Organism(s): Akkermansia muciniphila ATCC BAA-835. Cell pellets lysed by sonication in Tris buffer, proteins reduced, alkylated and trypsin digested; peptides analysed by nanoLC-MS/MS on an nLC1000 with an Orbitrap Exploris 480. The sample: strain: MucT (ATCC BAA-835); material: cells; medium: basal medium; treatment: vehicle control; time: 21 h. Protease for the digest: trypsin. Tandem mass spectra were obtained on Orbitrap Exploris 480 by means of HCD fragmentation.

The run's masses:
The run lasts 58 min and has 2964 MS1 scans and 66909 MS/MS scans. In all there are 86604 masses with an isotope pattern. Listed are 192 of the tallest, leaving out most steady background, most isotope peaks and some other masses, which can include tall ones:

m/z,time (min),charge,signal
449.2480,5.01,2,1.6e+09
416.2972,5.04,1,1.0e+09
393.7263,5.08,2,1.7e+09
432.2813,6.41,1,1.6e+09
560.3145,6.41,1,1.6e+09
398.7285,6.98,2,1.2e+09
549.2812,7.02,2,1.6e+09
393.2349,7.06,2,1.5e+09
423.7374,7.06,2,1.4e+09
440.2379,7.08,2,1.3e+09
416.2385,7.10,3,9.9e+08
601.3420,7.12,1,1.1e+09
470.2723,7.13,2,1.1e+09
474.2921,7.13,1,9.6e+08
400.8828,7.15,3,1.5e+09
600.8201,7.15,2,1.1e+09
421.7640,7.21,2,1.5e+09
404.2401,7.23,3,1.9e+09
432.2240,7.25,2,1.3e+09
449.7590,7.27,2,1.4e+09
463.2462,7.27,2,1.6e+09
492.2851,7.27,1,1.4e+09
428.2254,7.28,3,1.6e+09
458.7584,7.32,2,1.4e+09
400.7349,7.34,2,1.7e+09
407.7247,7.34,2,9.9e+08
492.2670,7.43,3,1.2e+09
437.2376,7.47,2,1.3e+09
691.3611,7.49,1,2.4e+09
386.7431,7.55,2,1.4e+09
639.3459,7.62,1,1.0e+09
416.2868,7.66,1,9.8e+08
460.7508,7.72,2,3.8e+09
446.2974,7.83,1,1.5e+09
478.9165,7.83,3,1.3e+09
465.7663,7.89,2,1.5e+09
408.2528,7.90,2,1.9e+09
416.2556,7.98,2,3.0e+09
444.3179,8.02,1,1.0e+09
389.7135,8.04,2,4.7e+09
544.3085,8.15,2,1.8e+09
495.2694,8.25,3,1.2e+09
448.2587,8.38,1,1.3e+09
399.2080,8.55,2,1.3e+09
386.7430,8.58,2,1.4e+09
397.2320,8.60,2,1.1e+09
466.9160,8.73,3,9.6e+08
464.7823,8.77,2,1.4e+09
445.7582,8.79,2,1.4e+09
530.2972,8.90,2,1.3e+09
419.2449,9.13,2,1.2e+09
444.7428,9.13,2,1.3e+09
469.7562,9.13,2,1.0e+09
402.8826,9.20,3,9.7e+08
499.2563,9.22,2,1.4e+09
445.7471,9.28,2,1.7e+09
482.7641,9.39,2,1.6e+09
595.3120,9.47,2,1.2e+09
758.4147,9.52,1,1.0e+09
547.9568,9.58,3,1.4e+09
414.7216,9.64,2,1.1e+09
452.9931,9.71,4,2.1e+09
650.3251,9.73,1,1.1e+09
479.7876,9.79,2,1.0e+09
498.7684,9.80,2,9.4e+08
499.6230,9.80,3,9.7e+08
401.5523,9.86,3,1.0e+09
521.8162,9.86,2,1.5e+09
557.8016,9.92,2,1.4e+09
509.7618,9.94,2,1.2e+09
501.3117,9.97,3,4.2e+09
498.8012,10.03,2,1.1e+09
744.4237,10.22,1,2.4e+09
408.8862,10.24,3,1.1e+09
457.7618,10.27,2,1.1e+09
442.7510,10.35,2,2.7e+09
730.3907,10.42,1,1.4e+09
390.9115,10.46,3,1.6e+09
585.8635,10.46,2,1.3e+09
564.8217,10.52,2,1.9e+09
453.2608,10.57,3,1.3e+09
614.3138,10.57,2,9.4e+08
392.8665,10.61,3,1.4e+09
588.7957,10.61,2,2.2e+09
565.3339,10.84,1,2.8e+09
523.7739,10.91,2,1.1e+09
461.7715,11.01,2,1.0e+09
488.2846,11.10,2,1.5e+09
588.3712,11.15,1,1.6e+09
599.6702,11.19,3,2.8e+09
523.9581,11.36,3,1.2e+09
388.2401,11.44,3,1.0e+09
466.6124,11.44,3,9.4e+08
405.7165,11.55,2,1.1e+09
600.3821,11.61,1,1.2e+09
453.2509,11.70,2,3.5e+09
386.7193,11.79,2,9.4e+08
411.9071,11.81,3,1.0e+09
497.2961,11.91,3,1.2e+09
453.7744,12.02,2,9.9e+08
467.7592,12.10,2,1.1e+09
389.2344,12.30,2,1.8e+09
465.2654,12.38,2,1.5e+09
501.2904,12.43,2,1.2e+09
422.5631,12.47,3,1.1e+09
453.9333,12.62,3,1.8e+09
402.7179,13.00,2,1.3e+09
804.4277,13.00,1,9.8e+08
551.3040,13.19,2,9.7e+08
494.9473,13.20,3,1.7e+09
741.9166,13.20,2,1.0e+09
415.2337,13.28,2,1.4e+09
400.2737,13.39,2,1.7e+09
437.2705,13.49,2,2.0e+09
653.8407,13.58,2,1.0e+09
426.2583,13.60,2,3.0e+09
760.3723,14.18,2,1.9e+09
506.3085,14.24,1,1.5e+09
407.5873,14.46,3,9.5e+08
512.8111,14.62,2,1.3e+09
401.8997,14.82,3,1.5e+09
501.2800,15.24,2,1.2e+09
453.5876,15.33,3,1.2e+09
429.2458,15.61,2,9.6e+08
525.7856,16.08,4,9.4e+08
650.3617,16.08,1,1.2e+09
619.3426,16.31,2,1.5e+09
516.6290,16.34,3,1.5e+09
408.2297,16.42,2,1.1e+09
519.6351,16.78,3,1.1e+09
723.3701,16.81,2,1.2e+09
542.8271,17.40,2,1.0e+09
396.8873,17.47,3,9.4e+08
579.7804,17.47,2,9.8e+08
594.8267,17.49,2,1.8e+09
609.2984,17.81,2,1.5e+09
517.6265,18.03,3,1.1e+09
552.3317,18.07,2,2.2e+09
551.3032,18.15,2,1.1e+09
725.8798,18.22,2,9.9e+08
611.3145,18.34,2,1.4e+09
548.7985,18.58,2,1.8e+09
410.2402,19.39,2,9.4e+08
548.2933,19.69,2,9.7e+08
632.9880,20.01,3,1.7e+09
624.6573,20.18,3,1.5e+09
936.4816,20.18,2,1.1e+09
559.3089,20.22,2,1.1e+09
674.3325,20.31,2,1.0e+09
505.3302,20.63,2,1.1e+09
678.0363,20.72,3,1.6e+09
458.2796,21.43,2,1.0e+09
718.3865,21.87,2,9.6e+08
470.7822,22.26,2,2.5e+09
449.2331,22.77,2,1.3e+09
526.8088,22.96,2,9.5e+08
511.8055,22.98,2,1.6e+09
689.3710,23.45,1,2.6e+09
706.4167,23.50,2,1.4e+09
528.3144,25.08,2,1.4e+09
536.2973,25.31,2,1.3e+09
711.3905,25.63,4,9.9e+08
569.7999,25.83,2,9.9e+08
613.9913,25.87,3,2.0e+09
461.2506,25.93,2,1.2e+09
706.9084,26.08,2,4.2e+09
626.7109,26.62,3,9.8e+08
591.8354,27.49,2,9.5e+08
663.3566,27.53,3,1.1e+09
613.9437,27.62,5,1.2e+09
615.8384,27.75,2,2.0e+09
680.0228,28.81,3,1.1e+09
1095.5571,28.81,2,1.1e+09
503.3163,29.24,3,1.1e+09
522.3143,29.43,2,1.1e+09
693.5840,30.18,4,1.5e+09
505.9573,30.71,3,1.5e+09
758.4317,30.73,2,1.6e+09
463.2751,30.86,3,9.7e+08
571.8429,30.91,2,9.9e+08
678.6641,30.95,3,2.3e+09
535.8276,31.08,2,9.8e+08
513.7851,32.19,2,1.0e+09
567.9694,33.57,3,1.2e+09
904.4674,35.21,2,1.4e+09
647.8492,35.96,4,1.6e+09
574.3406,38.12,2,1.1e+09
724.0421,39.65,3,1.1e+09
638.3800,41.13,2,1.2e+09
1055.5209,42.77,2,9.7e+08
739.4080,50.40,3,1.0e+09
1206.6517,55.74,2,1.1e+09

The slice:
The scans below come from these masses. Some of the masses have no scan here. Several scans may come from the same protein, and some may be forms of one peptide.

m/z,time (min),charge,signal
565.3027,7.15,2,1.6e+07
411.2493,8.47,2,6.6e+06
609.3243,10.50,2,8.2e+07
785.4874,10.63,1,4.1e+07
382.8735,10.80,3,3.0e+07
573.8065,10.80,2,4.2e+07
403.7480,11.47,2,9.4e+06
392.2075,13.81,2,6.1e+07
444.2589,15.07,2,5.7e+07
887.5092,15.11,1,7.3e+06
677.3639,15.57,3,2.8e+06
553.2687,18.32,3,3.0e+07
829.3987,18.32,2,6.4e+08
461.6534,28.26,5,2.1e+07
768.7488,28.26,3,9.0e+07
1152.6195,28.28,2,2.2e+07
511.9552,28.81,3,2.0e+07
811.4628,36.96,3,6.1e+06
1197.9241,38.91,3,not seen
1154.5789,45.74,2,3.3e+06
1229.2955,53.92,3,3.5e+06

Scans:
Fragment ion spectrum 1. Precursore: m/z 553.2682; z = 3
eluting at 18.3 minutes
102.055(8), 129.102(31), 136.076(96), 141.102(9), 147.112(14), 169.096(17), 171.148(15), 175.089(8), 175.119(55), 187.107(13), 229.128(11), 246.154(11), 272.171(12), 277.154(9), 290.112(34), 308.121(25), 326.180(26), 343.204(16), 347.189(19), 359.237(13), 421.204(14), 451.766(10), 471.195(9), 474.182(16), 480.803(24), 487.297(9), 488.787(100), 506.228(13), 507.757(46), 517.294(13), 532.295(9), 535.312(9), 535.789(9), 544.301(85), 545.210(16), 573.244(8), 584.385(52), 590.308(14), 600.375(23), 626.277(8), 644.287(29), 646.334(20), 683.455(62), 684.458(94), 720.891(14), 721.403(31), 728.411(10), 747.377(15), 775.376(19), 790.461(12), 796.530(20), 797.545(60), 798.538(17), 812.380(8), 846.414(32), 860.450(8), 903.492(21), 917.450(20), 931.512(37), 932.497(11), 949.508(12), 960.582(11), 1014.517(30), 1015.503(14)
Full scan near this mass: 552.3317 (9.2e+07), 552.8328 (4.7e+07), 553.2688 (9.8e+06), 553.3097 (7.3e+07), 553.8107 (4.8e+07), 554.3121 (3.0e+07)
Fragment ions:
m/z 147.112: y1+ +K
m/z 347.189: y3+ +AE
m/z 517.294: y5+ +AV
m/z 646.334: y6+ +E
m/z 775.376: y7+ +E
m/z 846.414: y8+ +A
m/z 917.450: y9+ +A
m/z 1014.517: y10+ +P
m/z 507.757: y10++
m/z 187.107: b2+ +VS
m/z 573.244: b6+
m/z 644.287: b7+ +A
m/z 812.380: b9+ +PA
m/z 129.102: y1-H2O+
m/z 169.096: b2-H2O+
m/z 626.277: b7-H2O+
m/z 102.055: imm. E
Best match: VSGEEAAPAAEEAVAEK (near certain, 99%)
Protein: Large ribosomal subunit protein bL25 (rplY, B2UL21)
Likely also present: GSYLVIRPAK (2+), giving b3+ 308.121, b4+ 421.204, y5+ 584.385, y6+ 683.455, y7+ 796.530

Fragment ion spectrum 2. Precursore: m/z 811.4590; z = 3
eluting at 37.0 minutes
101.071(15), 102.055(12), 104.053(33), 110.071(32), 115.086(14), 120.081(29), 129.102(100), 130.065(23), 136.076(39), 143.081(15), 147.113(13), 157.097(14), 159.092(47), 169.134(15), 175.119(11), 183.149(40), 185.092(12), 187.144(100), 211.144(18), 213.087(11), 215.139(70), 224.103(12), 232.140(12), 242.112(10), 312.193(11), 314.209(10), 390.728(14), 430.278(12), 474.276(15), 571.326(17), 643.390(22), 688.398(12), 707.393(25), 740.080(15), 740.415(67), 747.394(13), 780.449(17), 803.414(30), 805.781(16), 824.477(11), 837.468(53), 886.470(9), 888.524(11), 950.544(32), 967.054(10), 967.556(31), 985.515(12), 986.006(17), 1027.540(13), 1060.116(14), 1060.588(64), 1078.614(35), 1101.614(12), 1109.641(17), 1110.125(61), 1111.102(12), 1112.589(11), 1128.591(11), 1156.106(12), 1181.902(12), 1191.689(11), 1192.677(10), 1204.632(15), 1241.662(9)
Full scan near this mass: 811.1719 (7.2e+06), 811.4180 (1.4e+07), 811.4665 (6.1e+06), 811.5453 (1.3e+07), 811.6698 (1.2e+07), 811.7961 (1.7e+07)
Fragment ions:
m/z 175.119: y1+ +R
m/z 232.140: y2+ +G
m/z 430.278: y4+ +VV
m/z 643.390: y6+ +NV
m/z 780.449: y7+ +H
m/z 390.728: y7++
m/z 837.468: y8+ +G
m/z 1078.614: y10+ +QL
m/z 1191.689: y11+ +I
m/z 967.054: y18++
m/z 740.080: y21+++ +VGE
m/z 215.139: b2+ +TI
m/z 314.209: b3+ +V
m/z 1128.591: b11+
m/z 187.144: a2+
m/z 805.781: parent-NH3+++
m/z 101.071: imm. Q
m/z 102.055: imm. E
m/z 110.071: imm. H
Best match: TIVGEGTKIDNLIQLGHNVVVGR (near certain, 99%)
Protein: UDP-3-O-acylglucosamine N-acyltransferase (lpxD, B2UND2)

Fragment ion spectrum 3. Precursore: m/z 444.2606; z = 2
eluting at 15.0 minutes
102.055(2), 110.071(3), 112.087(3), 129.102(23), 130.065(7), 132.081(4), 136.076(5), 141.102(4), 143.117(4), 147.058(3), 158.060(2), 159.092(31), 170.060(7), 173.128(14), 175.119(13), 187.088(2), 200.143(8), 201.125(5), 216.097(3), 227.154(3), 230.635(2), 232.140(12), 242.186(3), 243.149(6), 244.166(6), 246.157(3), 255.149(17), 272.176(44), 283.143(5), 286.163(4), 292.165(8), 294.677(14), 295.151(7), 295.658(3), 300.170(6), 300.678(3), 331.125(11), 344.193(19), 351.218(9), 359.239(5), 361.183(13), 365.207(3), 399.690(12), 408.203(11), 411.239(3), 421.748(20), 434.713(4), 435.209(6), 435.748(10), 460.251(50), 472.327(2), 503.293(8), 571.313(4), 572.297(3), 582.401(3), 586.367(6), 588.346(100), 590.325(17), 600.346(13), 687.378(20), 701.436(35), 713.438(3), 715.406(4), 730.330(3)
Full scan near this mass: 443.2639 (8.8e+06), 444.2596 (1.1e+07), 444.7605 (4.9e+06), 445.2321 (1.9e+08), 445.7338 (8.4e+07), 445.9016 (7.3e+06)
Fragment ions:
m/z 175.119: y1+ +R
m/z 232.140: y2+ +G
m/z 361.183: y3+ +E
m/z 460.251: y4+ +V
m/z 588.346: y5+ +K
m/z 294.677: y5++
m/z 701.436: y6+ +L
m/z 351.218: y6++
m/z 300.170: b2+ +WL
m/z 286.163: y5-NH3++
m/z 411.239: b3-NH3+
m/z 272.176: a2+
m/z 435.748: parent-NH3++
m/z 242.186: int LK
m/z 102.055: imm. E
m/z 112.087: imm. R-NH3
m/z 159.092: imm. W
Best match: WLKVEGR (near certain, 99%)
Protein: NADPH-dependent 7-cyano-7-deazaguanine reductase (queF, B2UN89)
Likely also present: ACENIIAR (2+), giving y2+ 246.157, y3+ 359.239, y4+ 472.327, y5+ 586.367, y6+ 715.406

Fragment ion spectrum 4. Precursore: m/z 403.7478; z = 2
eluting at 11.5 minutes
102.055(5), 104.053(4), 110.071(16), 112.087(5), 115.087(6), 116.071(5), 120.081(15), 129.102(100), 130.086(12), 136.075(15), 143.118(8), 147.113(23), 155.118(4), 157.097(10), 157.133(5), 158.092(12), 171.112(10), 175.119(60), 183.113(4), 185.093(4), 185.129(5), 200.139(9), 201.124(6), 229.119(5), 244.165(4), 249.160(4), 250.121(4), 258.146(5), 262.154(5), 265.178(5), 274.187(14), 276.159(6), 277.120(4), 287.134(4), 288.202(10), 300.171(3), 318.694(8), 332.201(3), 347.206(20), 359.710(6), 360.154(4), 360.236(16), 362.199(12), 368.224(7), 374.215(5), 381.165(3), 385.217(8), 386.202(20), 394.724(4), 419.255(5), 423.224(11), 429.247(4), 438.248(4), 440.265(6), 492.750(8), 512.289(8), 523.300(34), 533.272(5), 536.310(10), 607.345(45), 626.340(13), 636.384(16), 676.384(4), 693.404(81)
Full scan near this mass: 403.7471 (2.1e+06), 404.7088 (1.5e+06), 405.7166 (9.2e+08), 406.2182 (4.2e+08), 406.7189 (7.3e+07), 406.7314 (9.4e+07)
Fragment ions:
m/z 175.119: y1+ +R
m/z 360.236: y3+ +GK
m/z 523.300: y4+ +Y
m/z 262.154: y4++
m/z 636.384: y5+ +L
m/z 318.694: y5++
m/z 693.404: y6+ +G
m/z 347.206: y6++
m/z 171.112: b2+ +IG
m/z 158.092: y1-NH3+
m/z 676.384: y6-NH3+
m/z 429.247: b4-H2O+
m/z 143.118: a2+
m/z 112.087: imm. R-NH3
m/z 136.075: imm. Y
Best match: IGLYGKR (near certain, 99%)
Protein: ABC transporter related (Amuc_1445, B2UKZ4)

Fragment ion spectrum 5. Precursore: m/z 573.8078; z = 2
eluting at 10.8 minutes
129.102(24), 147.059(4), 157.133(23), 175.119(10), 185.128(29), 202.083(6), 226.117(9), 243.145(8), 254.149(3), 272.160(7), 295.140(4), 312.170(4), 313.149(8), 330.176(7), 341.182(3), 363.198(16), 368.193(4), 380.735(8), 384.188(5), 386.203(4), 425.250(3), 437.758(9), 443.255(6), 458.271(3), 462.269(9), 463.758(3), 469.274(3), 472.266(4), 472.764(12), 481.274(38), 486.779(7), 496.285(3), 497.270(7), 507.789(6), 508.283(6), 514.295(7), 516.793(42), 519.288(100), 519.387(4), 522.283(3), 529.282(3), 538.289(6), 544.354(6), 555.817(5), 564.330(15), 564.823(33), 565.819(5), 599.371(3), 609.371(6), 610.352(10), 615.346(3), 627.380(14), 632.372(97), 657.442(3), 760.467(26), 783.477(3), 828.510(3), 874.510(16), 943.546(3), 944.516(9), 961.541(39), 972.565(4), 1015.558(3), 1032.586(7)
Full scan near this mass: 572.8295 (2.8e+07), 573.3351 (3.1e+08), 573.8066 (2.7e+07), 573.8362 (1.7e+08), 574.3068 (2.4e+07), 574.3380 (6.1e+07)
Fragment ions:
m/z 175.119: y1+ +R
m/z 544.354: y4+ +KQL
m/z 657.442: y5+ +L
m/z 828.510: y7+ +GN
m/z 458.271: y8++ +S
m/z 972.565: y9+ +G
m/z 486.779: y9++
m/z 538.289: y10++ +C
m/z 529.282: y10-H2O++
m/z 147.059: a2+
Best match: ACGSGNLKQLR (very likely, 90%)
Protein: Large ribosomal subunit protein bL25 (rplY, B2UL21)
Likely also present: LASNKLGVSTR (2+), giving b2+ 185.128, b3+ 272.160, y3+ 363.198, b4+ 386.203, y4+ 462.269, b5+ 514.295, y5+ 519.288, b6+ 627.380, y6+ 632.372, y7+ 760.467, b8+ 783.477, y8+ 874.510, y9+ 961.541, y10+ 1032.586

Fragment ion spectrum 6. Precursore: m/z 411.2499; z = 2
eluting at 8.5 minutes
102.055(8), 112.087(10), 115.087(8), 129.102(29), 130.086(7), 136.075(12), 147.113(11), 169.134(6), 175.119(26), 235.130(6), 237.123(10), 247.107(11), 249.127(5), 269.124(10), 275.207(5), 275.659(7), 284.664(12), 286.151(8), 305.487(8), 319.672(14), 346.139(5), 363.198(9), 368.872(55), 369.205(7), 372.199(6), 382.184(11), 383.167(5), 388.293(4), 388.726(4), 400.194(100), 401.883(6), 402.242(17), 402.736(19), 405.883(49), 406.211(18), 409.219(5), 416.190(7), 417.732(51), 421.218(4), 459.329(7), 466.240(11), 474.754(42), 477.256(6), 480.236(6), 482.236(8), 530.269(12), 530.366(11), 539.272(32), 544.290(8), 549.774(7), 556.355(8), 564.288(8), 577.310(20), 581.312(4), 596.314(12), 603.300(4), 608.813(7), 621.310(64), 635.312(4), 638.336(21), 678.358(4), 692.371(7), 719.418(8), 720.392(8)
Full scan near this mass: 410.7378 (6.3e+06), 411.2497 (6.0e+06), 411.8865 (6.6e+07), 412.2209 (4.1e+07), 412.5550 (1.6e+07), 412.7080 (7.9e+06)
Fragment ions:
m/z 147.113: y1+ +K
m/z 275.207: y2+ +K
m/z 388.293: y3+ +L
m/z 459.329: y4+ +A
m/z 530.366: y5+ +A
m/z 129.102: y1-H2O+
m/z 130.086: y1-NH3+
m/z 346.139: b3-NH3+
m/z 416.190: b4-H2O+
m/z 402.242: parent-H2O++
m/z 402.736: parent-NH3++
m/z 136.075: imm. Y
Best match: QYAALKK (very likely, 90%)
Protein: UDP-3-O-acylglucosamine N-acyltransferase (lpxD, B2UND2)
Likely also present: ERNPVGSYRR (3+), giving y1+ 175.119, b2+ 286.151, b3+ 400.194, y4+ 581.312, b5+ 596.314, y5+ 638.336

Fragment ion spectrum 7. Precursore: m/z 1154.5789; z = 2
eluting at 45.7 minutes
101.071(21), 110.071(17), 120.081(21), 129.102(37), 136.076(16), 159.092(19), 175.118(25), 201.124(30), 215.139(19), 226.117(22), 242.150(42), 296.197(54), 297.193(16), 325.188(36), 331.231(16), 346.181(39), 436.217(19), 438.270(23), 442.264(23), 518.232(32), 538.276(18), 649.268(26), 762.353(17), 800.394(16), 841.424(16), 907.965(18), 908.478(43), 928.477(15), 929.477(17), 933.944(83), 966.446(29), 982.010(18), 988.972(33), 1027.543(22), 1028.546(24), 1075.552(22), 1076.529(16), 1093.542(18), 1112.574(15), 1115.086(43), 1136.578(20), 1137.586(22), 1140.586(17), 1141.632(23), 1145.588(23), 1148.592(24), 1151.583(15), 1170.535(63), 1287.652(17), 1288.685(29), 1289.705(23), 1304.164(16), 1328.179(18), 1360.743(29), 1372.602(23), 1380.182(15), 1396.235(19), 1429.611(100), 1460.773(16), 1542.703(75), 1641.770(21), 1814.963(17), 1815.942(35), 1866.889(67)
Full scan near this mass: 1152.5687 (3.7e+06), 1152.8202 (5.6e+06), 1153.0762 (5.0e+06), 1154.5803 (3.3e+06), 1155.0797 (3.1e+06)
Fragment ions:
m/z 175.118: y1+ +R
m/z 346.181: y3+ +NG
m/z 518.232: y5+ +GD
m/z 649.268: y6+ +M
m/z 762.353: y7+ +L
m/z 966.446: y9+ +GF
m/z 1170.535: y11+ +GF
m/z 1372.602: y13+ +SD
m/z 1429.611: y14+ +G
m/z 1542.703: y15+ +I
m/z 1641.770: y16+ +V
m/z 1866.889: y19+ +PGA
m/z 933.944: y19++
m/z 201.124: b2+ +VT
m/z 442.264: b4+ +IQ
m/z 988.972: y20-H2O++
m/z 296.197: b3-H2O+
m/z 1145.588: parent-H2O++
m/z 215.139: int TI
m/z 226.117: int QP
m/z 242.150: int IQ
m/z 325.188: int PGAV
m/z 438.270: int PGAVI
m/z 101.071: imm. Q
m/z 120.081: imm. F
Best match: VTIQPGAVIGSDGFGFLMGDNGR (near certain, 99%)
Protein: UDP-3-O-acylglucosamine N-acyltransferase (lpxD, B2UND2)

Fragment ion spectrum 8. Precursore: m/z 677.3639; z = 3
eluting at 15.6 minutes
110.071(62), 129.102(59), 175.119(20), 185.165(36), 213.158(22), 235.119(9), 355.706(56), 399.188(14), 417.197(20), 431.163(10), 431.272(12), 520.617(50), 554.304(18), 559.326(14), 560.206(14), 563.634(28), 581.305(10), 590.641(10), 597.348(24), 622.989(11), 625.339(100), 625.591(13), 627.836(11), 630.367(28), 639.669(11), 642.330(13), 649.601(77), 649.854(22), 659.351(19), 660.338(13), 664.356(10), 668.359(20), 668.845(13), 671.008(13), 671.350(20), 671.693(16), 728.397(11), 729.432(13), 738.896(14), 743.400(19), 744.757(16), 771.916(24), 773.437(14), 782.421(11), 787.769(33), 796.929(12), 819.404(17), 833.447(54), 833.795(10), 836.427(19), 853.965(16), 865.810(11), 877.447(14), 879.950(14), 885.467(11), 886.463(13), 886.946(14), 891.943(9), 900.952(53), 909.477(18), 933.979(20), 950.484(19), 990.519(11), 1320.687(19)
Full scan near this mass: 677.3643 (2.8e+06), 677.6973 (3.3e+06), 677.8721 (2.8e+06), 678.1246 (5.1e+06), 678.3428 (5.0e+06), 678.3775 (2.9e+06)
Fragment ions:
m/z 175.119: y1+ +R
m/z 554.304: y5+
m/z 355.706: y6++ +R
m/z 597.348: y10++
m/z 563.634: y15+++
m/z 909.477: y16++ +E
m/z 639.669: y17+++ +V
m/z 213.158: b2+ +IV
m/z 1320.687: b12+
m/z 738.896: b13++ +R
m/z 879.950: b16++ +PAN
m/z 743.400: y13-NH3++
m/z 771.916: y14-NH3++
m/z 836.427: y15-NH3++
m/z 900.952: y16-NH3++
m/z 950.484: y17-NH3++
m/z 819.404: b8-H2O+
m/z 185.165: a2+
m/z 671.350: parent-H2O+++
m/z 671.693: parent-NH3+++
Best match: IVEEGPPDRVIDRPANPR (very likely, 90%)
Protein: ABC transporter related (Amuc_1445, B2UKZ4)

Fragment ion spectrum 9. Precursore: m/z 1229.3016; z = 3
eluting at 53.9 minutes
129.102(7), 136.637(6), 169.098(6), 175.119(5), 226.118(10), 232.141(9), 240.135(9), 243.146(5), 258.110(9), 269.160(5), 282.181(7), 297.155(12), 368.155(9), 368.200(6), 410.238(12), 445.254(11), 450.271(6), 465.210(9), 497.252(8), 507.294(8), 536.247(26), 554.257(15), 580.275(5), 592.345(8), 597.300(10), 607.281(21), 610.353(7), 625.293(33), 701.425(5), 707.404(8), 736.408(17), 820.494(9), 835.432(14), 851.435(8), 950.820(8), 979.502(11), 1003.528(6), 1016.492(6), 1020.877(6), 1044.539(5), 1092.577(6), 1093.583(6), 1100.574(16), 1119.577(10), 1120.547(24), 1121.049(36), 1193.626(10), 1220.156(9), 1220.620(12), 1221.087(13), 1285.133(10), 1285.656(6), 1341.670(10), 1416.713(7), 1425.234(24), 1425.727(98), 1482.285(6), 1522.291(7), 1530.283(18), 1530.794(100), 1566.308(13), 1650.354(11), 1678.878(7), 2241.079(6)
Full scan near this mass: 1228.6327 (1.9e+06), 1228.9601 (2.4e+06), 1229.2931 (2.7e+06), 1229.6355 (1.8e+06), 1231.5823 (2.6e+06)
Fragment ions:
m/z 175.119: y1+ +R
m/z 232.141: y2+ +G
m/z 445.254: y4+ +NV
m/z 736.408: y6+ +YK
m/z 851.435: y7+ +D
m/z 979.502: y8+ +Q
m/z 1092.577: y9+ +L
m/z 1193.626: y10+ +T
m/z 1016.492: y18++
m/z 1285.656: y23++
m/z 258.110: b3+ +EGA
m/z 554.257: b7+
m/z 625.293: b8+ +A
m/z 835.432: b10+ +PI
m/z 1003.528: b12+ +PA
m/z 1522.291: y28-H2O++
m/z 368.155: b5-H2O+
m/z 465.210: b6-H2O+
m/z 536.247: b7-H2O+
m/z 607.281: b8-H2O+
m/z 597.300: a8+
m/z 226.118: int AGP
m/z 240.135: int PAA
m/z 282.181: int API
m/z 297.155: int AAGP
m/z 410.238: int PALQ
m/z 450.271: int PAAPI
m/z 610.353: int PALQSL
m/z 1093.583: y9+ isotope
Best match: EGAAGPAAPIPALQSLPLTSCPICSFTLQDYKNVGR (very likely, 90%)
Protein: UvrB/UvrC protein (Amuc_0057, B2ULB4)

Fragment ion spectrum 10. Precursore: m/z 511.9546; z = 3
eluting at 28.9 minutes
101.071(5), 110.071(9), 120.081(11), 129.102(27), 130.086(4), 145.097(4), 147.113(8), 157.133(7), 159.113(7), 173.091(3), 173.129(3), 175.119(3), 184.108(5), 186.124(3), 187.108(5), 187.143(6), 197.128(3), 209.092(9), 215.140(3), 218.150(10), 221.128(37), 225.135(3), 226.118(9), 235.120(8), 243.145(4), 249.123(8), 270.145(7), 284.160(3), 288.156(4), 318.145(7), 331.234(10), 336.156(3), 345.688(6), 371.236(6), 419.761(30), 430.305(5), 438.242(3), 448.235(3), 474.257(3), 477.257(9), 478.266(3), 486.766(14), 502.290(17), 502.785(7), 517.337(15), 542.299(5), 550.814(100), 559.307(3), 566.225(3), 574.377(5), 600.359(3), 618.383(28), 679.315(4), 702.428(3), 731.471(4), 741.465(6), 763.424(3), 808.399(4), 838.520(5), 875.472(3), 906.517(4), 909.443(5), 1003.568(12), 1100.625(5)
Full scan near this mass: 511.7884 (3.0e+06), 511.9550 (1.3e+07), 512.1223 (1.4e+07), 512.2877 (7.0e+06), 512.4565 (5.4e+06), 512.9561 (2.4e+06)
Fragment ions: -
Best match: no reliable match

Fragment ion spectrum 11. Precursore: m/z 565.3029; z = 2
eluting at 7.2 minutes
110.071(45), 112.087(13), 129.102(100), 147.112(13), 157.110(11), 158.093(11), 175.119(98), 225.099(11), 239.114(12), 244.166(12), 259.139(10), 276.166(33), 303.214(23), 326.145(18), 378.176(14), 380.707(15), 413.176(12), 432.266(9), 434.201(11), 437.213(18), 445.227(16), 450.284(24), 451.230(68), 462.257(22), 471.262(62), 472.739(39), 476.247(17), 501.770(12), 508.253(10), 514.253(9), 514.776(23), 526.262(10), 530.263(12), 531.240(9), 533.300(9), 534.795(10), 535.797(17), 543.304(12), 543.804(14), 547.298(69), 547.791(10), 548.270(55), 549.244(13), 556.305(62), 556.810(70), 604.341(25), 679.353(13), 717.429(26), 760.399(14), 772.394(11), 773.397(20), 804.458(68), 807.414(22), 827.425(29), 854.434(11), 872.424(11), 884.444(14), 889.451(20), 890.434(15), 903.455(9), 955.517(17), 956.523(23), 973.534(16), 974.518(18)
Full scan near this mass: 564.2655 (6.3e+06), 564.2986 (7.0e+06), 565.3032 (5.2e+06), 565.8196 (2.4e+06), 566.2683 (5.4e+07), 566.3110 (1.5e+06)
Fragment ions:
m/z 175.119: y1+ +R
m/z 276.166: y2+ +T
m/z 476.247: y4+ +AE
m/z 604.341: y5+ +K
m/z 717.429: y6+ +L
m/z 804.458: y7+ +S
m/z 471.262: y8++ +H
m/z 514.776: y9++ +S
m/z 326.145: b3+ +TSH
m/z 413.176: b4+ +S
m/z 526.262: b5+ +L
m/z 854.434: b8+ +KAE
m/z 158.093: y1-NH3+
m/z 259.139: y2-NH3+
m/z 462.257: y8-H2O++
m/z 508.253: b5-H2O+
m/z 110.071: imm. H
m/z 112.087: imm. R-NH3
Best match: TSHSLKAETR (near certain, 99%)
Protein: Large ribosomal subunit protein bL25 (rplY, B2UL21)

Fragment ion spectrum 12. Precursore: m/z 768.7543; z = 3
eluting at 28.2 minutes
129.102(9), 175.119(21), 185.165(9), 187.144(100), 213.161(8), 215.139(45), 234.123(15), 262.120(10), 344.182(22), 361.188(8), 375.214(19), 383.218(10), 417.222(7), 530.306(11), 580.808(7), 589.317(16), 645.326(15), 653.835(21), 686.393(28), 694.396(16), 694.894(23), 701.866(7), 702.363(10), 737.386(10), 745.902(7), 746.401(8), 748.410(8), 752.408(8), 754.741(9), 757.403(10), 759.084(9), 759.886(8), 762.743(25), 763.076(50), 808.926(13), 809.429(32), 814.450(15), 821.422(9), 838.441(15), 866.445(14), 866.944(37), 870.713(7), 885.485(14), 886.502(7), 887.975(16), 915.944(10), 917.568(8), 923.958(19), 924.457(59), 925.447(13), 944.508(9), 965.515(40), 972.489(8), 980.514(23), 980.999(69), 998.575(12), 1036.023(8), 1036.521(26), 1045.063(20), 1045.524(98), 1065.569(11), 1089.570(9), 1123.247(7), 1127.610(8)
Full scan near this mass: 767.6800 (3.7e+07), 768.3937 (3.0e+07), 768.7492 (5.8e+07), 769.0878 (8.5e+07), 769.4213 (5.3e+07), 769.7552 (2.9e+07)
Fragment ions:
m/z 175.119: y1+ +R
m/z 417.222: y4+ +AGN
m/z 530.306: y5+ +L
m/z 686.393: y7+ +GV
m/z 814.450: y8+ +Q
m/z 885.485: y9+ +A
m/z 998.575: y10+ +L
m/z 1127.610: y11+ +E
m/z 965.515: y18++
m/z 375.214: b3+ +FAR
m/z 383.218: b6++ +PHR
m/z 589.317: b10++
m/z 653.835: b11++ +E
m/z 745.902: b13++ +LA
m/z 838.441: b15++ +QG
m/z 887.975: b16++ +V
m/z 944.508: b17++ +L
m/z 1065.569: b20++ +AGN
m/z 748.410: b6-NH3+
m/z 580.808: b10-NH3++
m/z 645.326: b11-NH3++
m/z 701.866: b12-NH3++
m/z 737.386: b13-NH3++
m/z 762.743: parent-H2O+++
m/z 763.076: parent-NH3+++
m/z 702.363: b12-NH3++ isotope
m/z 746.401: b13++ isotope
Best match: FARPHRPSVEELAQGVLAGNR (very likely, 90%)
Protein: LAO/AO transport system ATPase (Amuc_2020, B2UP59)

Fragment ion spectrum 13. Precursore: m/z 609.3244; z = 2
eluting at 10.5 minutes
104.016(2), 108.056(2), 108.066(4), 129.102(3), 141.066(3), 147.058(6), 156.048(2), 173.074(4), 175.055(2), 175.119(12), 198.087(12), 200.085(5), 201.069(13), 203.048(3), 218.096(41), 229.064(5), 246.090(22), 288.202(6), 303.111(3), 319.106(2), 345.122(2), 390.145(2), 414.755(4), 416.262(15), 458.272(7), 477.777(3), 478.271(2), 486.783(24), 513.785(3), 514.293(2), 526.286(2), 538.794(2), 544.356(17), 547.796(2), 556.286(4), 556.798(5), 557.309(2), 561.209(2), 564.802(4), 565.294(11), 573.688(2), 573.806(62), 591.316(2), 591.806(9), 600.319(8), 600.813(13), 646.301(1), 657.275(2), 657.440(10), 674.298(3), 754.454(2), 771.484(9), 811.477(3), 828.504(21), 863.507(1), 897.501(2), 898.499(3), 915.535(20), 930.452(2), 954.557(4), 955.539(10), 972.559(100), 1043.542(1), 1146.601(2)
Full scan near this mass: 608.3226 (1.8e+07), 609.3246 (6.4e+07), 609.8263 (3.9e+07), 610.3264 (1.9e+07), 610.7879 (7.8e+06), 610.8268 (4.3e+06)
Compared with scan 5, the neutral mass is about 71.03 Da heavier. Shared peaks include that scan's y1+, y4+, y5+, y7+, y8++, y9+ and y9++. Moved by the same mass, divided by the ion's charge: that scan's y10++ to 573.806.
Fragment ions:
m/z 175.119: y1+ +R
m/z 288.202: y2+ +L
m/z 416.262: y3+ +Q
m/z 544.356: y4+ +K
m/z 657.440: y5+ +L
m/z 771.484: y6+ +N
m/z 828.504: y7+ +G
m/z 414.755: y7++
m/z 915.535: y8+ +S
m/z 458.272: y8++
m/z 972.559: y9+ +G
m/z 486.783: y9++
m/z 1146.601: y10+ +C[Propionamide]
m/z 573.806: y10++
m/z 246.090: b2+ +AC[Propionamide]
m/z 303.111: b3+ +G
m/z 390.145: b4+ +S
m/z 561.209: b6+ +GN
m/z 674.298: b7+ +L
m/z 930.452: b9+ +KQ
m/z 754.454: y6-NH3+
m/z 811.477: y7-NH3+
m/z 955.539: y9-NH3+
m/z 477.777: y9-H2O++
m/z 478.271: y9-NH3++
m/z 564.802: y10-H2O++
m/z 565.294: y10-NH3++
m/z 218.096: a2+
m/z 646.301: a7+
m/z 600.319: parent-H2O++
m/z 600.813: parent-NH3++
m/z 319.106: int C[Propionamide]GS
Best match: AC[Propionamide]GSGNLKQLR (very likely, 90%)
Protein: Large ribosomal subunit protein bL25 (rplY, B2UL21)

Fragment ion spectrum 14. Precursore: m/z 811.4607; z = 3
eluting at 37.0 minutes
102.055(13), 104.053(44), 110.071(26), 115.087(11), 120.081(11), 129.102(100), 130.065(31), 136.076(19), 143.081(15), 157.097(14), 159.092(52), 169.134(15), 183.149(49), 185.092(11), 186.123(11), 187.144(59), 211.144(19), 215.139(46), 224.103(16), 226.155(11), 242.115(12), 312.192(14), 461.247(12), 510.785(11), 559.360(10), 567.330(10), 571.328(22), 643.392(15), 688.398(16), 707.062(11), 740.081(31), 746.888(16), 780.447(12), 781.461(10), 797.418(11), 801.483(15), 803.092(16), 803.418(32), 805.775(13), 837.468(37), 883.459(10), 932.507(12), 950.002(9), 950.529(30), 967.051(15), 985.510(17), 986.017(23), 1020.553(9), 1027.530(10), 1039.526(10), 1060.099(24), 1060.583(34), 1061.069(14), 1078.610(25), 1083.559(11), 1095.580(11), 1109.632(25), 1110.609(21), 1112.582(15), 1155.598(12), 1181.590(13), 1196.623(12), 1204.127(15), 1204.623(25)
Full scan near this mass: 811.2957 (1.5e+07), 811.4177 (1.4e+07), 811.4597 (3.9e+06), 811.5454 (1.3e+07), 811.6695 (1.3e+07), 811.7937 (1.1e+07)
The same precursor as scan 2 and at about the same time. Recurring here: that scan's b2+, y6+, y7+, y8+, y10+, y18++ and y21+++.
Fragment ions:
m/z 643.392: y6+
m/z 780.447: y7+ +H
m/z 837.468: y8+ +G
m/z 1078.610: y10+ +QL
m/z 967.051: y18++
m/z 707.062: y20+++ +GE
m/z 740.081: y21+++ +V
m/z 215.139: b2+ +TI
m/z 187.144: a2+
m/z 102.055: imm. E
m/z 110.071: imm. H
Best match: TIVGEGTKIDNLIQLGHNVVVGR (very likely, 90%)
Protein: UDP-3-O-acylglucosamine N-acyltransferase (lpxD, B2UND2)

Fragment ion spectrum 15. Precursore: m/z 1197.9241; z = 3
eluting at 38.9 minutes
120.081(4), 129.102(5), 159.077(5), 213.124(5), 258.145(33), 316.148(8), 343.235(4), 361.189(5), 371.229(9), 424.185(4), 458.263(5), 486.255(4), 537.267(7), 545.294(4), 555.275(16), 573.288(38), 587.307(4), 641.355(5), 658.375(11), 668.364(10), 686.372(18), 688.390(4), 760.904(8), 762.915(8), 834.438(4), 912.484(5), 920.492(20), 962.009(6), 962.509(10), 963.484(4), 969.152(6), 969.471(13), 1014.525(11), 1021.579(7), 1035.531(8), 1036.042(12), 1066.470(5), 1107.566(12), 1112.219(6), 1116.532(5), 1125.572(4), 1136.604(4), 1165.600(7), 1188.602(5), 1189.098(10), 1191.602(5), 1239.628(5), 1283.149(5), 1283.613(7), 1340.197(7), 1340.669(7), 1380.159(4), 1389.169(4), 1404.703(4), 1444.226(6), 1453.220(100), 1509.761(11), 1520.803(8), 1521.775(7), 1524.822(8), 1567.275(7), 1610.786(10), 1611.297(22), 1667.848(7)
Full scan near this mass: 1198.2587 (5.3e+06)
Fragment ions:
m/z 1021.579: y9+
m/z 1136.604: y10+ +D
m/z 1524.822: y13+ +PYK
m/z 762.915: y13++
m/z 920.492: y16++ +PAF
m/z 1014.525: y18++ +GM
m/z 1107.566: y19++ +W
m/z 1189.098: y20++ +Y
m/z 1239.628: y21++ +T
m/z 1283.149: y22++ +S
m/z 1404.703: y24++ +EN
m/z 1453.220: y25++ +P
m/z 1509.761: y26++ +I
m/z 1567.275: y27++ +D
m/z 1610.786: y28++ +S
m/z 159.077: b2+ +TG
m/z 258.145: b3+ +V
m/z 371.229: b4+ +L
m/z 458.263: b5+ +S
m/z 573.288: b6+ +D
m/z 686.372: b7+ +I
m/z 912.484: b9+ +PE
m/z 129.102: y1-H2O+
m/z 1444.226: y25-H2O++
m/z 555.275: b6-H2O+
m/z 668.364: b7-H2O+
m/z 343.235: a4+
m/z 545.294: a6+
m/z 658.375: a7+
m/z 1191.602: parent-H2O+++
m/z 120.081: imm. F
m/z 1611.297: y28++ isotope
Best match: TGVLSDIPENSTYWGMPAFPYKDATRQYAALK with an M+1 precursor (near certain, 99%)
Protein: UDP-3-O-acylglucosamine N-acyltransferase (lpxD, B2UND2)

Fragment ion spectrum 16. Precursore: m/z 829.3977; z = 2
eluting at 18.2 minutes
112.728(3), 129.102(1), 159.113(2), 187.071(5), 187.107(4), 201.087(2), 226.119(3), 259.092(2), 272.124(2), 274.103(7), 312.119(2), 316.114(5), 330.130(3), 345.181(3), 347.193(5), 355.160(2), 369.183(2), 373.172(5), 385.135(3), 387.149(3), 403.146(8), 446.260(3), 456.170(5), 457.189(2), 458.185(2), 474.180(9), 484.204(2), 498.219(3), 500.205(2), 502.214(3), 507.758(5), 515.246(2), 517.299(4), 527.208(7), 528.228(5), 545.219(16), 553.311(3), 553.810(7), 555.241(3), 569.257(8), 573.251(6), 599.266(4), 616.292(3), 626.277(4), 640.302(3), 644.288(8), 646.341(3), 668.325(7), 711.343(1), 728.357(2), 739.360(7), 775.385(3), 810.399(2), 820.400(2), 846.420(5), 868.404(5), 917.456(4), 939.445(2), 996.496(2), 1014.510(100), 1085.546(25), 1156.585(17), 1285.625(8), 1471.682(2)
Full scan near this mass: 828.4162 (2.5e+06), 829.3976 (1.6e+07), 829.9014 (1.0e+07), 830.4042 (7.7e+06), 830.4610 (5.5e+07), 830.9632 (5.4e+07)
Same neutral mass as scan 1, in a different charge state and at about the same time. Recurring here: scan 1's y3+, y5+, y6+, y7+, y8+, y9+, y10+ and y10++.
Fragment ions:
m/z 347.193: y3+ +AEK
m/z 446.260: y4+ +V
m/z 517.299: y5+ +A
m/z 646.341: y6+ +E
m/z 775.385: y7+ +E
m/z 846.420: y8+ +A
m/z 917.456: y9+ +A
m/z 1014.510: y10+ +P
m/z 507.758: y10++
m/z 1085.546: y11+ +A
m/z 1156.585: y12+ +A
m/z 1285.625: y13+ +E
m/z 1471.682: y15+ +GE
m/z 187.107: b2+ +VS
m/z 373.172: b4+ +GE
m/z 502.214: b5+ +E
m/z 573.251: b6+ +A
m/z 644.288: b7+ +A
m/z 129.102: y1-H2O+
m/z 996.496: y10-H2O+
m/z 226.119: b3-H2O+
m/z 355.160: b4-H2O+
m/z 484.204: b5-H2O+
m/z 555.241: b6-H2O+
m/z 626.277: b7-H2O+
m/z 159.113: a2+
m/z 616.292: a7+
m/z 820.400: parent-H2O++
m/z 187.071: int GE
m/z 201.087: int EA
m/z 259.092: int EE
m/z 272.124: int EAA
m/z 274.103: int SGE
m/z 312.119: int EEA-H2O
m/z 316.114: int GEE
m/z 330.130: int EEA
m/z 387.149: int GEEA
m/z 403.146: int SGEE
m/z 498.219: int PAAEE
m/z 569.257: int PAAEEA
Best match: VSGEEAAPAAEEAVAEK (near certain, 99%)
Protein: Large ribosomal subunit protein bL25 (rplY, B2UL21)

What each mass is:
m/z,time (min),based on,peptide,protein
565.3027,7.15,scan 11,TSHSLKAETR,rplY
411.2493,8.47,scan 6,QYAALKK,lpxD
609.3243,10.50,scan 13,AC[Propionamide]GSGNLKQLR,rplY
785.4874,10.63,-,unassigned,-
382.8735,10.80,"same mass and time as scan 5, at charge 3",ACGSGNLKQLR,rplY
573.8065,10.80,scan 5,ACGSGNLKQLR,rplY
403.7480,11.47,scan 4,IGLYGKR,ABC transporter related (B2UKZ4)
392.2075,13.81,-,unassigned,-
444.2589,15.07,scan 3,WLKVEGR,queF
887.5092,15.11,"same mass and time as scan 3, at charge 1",WLKVEGR,queF
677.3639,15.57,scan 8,IVEEGPPDRVIDRPANPR,ABC transporter related (B2UKZ4)
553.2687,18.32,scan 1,VSGEEAAPAAEEAVAEK,rplY
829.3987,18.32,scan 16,VSGEEAAPAAEEAVAEK,rplY
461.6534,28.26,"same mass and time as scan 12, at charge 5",FARPHRPSVEELAQGVLAGNR,LAO/AO transport system ATPase (B2UP59)
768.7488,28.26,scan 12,FARPHRPSVEELAQGVLAGNR,LAO/AO transport system ATPase (B2UP59)
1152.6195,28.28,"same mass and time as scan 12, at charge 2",FARPHRPSVEELAQGVLAGNR,LAO/AO transport system ATPase (B2UP59)
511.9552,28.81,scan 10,unassigned,-
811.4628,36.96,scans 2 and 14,TIVGEGTKIDNLIQLGHNVVVGR,lpxD
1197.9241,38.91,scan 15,TGVLSDIPENSTYWGMPAFPYKDATRQYAALK with an M+1 precursor,lpxD
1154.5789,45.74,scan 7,VTIQPGAVIGSDGFGFLMGDNGR,lpxD
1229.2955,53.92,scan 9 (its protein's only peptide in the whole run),EGAAGPAAPIPALQSLPLTSCPICSFTLQDYKNVGR,UvrB/UvrC protein (B2ULB4) (rests on one peptide)

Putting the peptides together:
- Scans 1, 5, 11, 13 and 16: 3 peptides of Large ribosomal subunit protein bL25 (rplY, B2UL21). These scans cover residues 3-23 and 185-201 of its 201 residues.
- Scans 2, 6, 7, 14 and 15: 4 peptides of UDP-3-O-acylglucosamine N-acyltransferase (lpxD, B2UND2). These scans cover residues 173-195, 227-249 and 293-325 of its 345 residues.
- Scans 4 and 8: 2 peptides of ABC transporter related (Amuc_1445, B2UKZ4). These scans cover residues 133-139 and 223-240 of its 249 residues.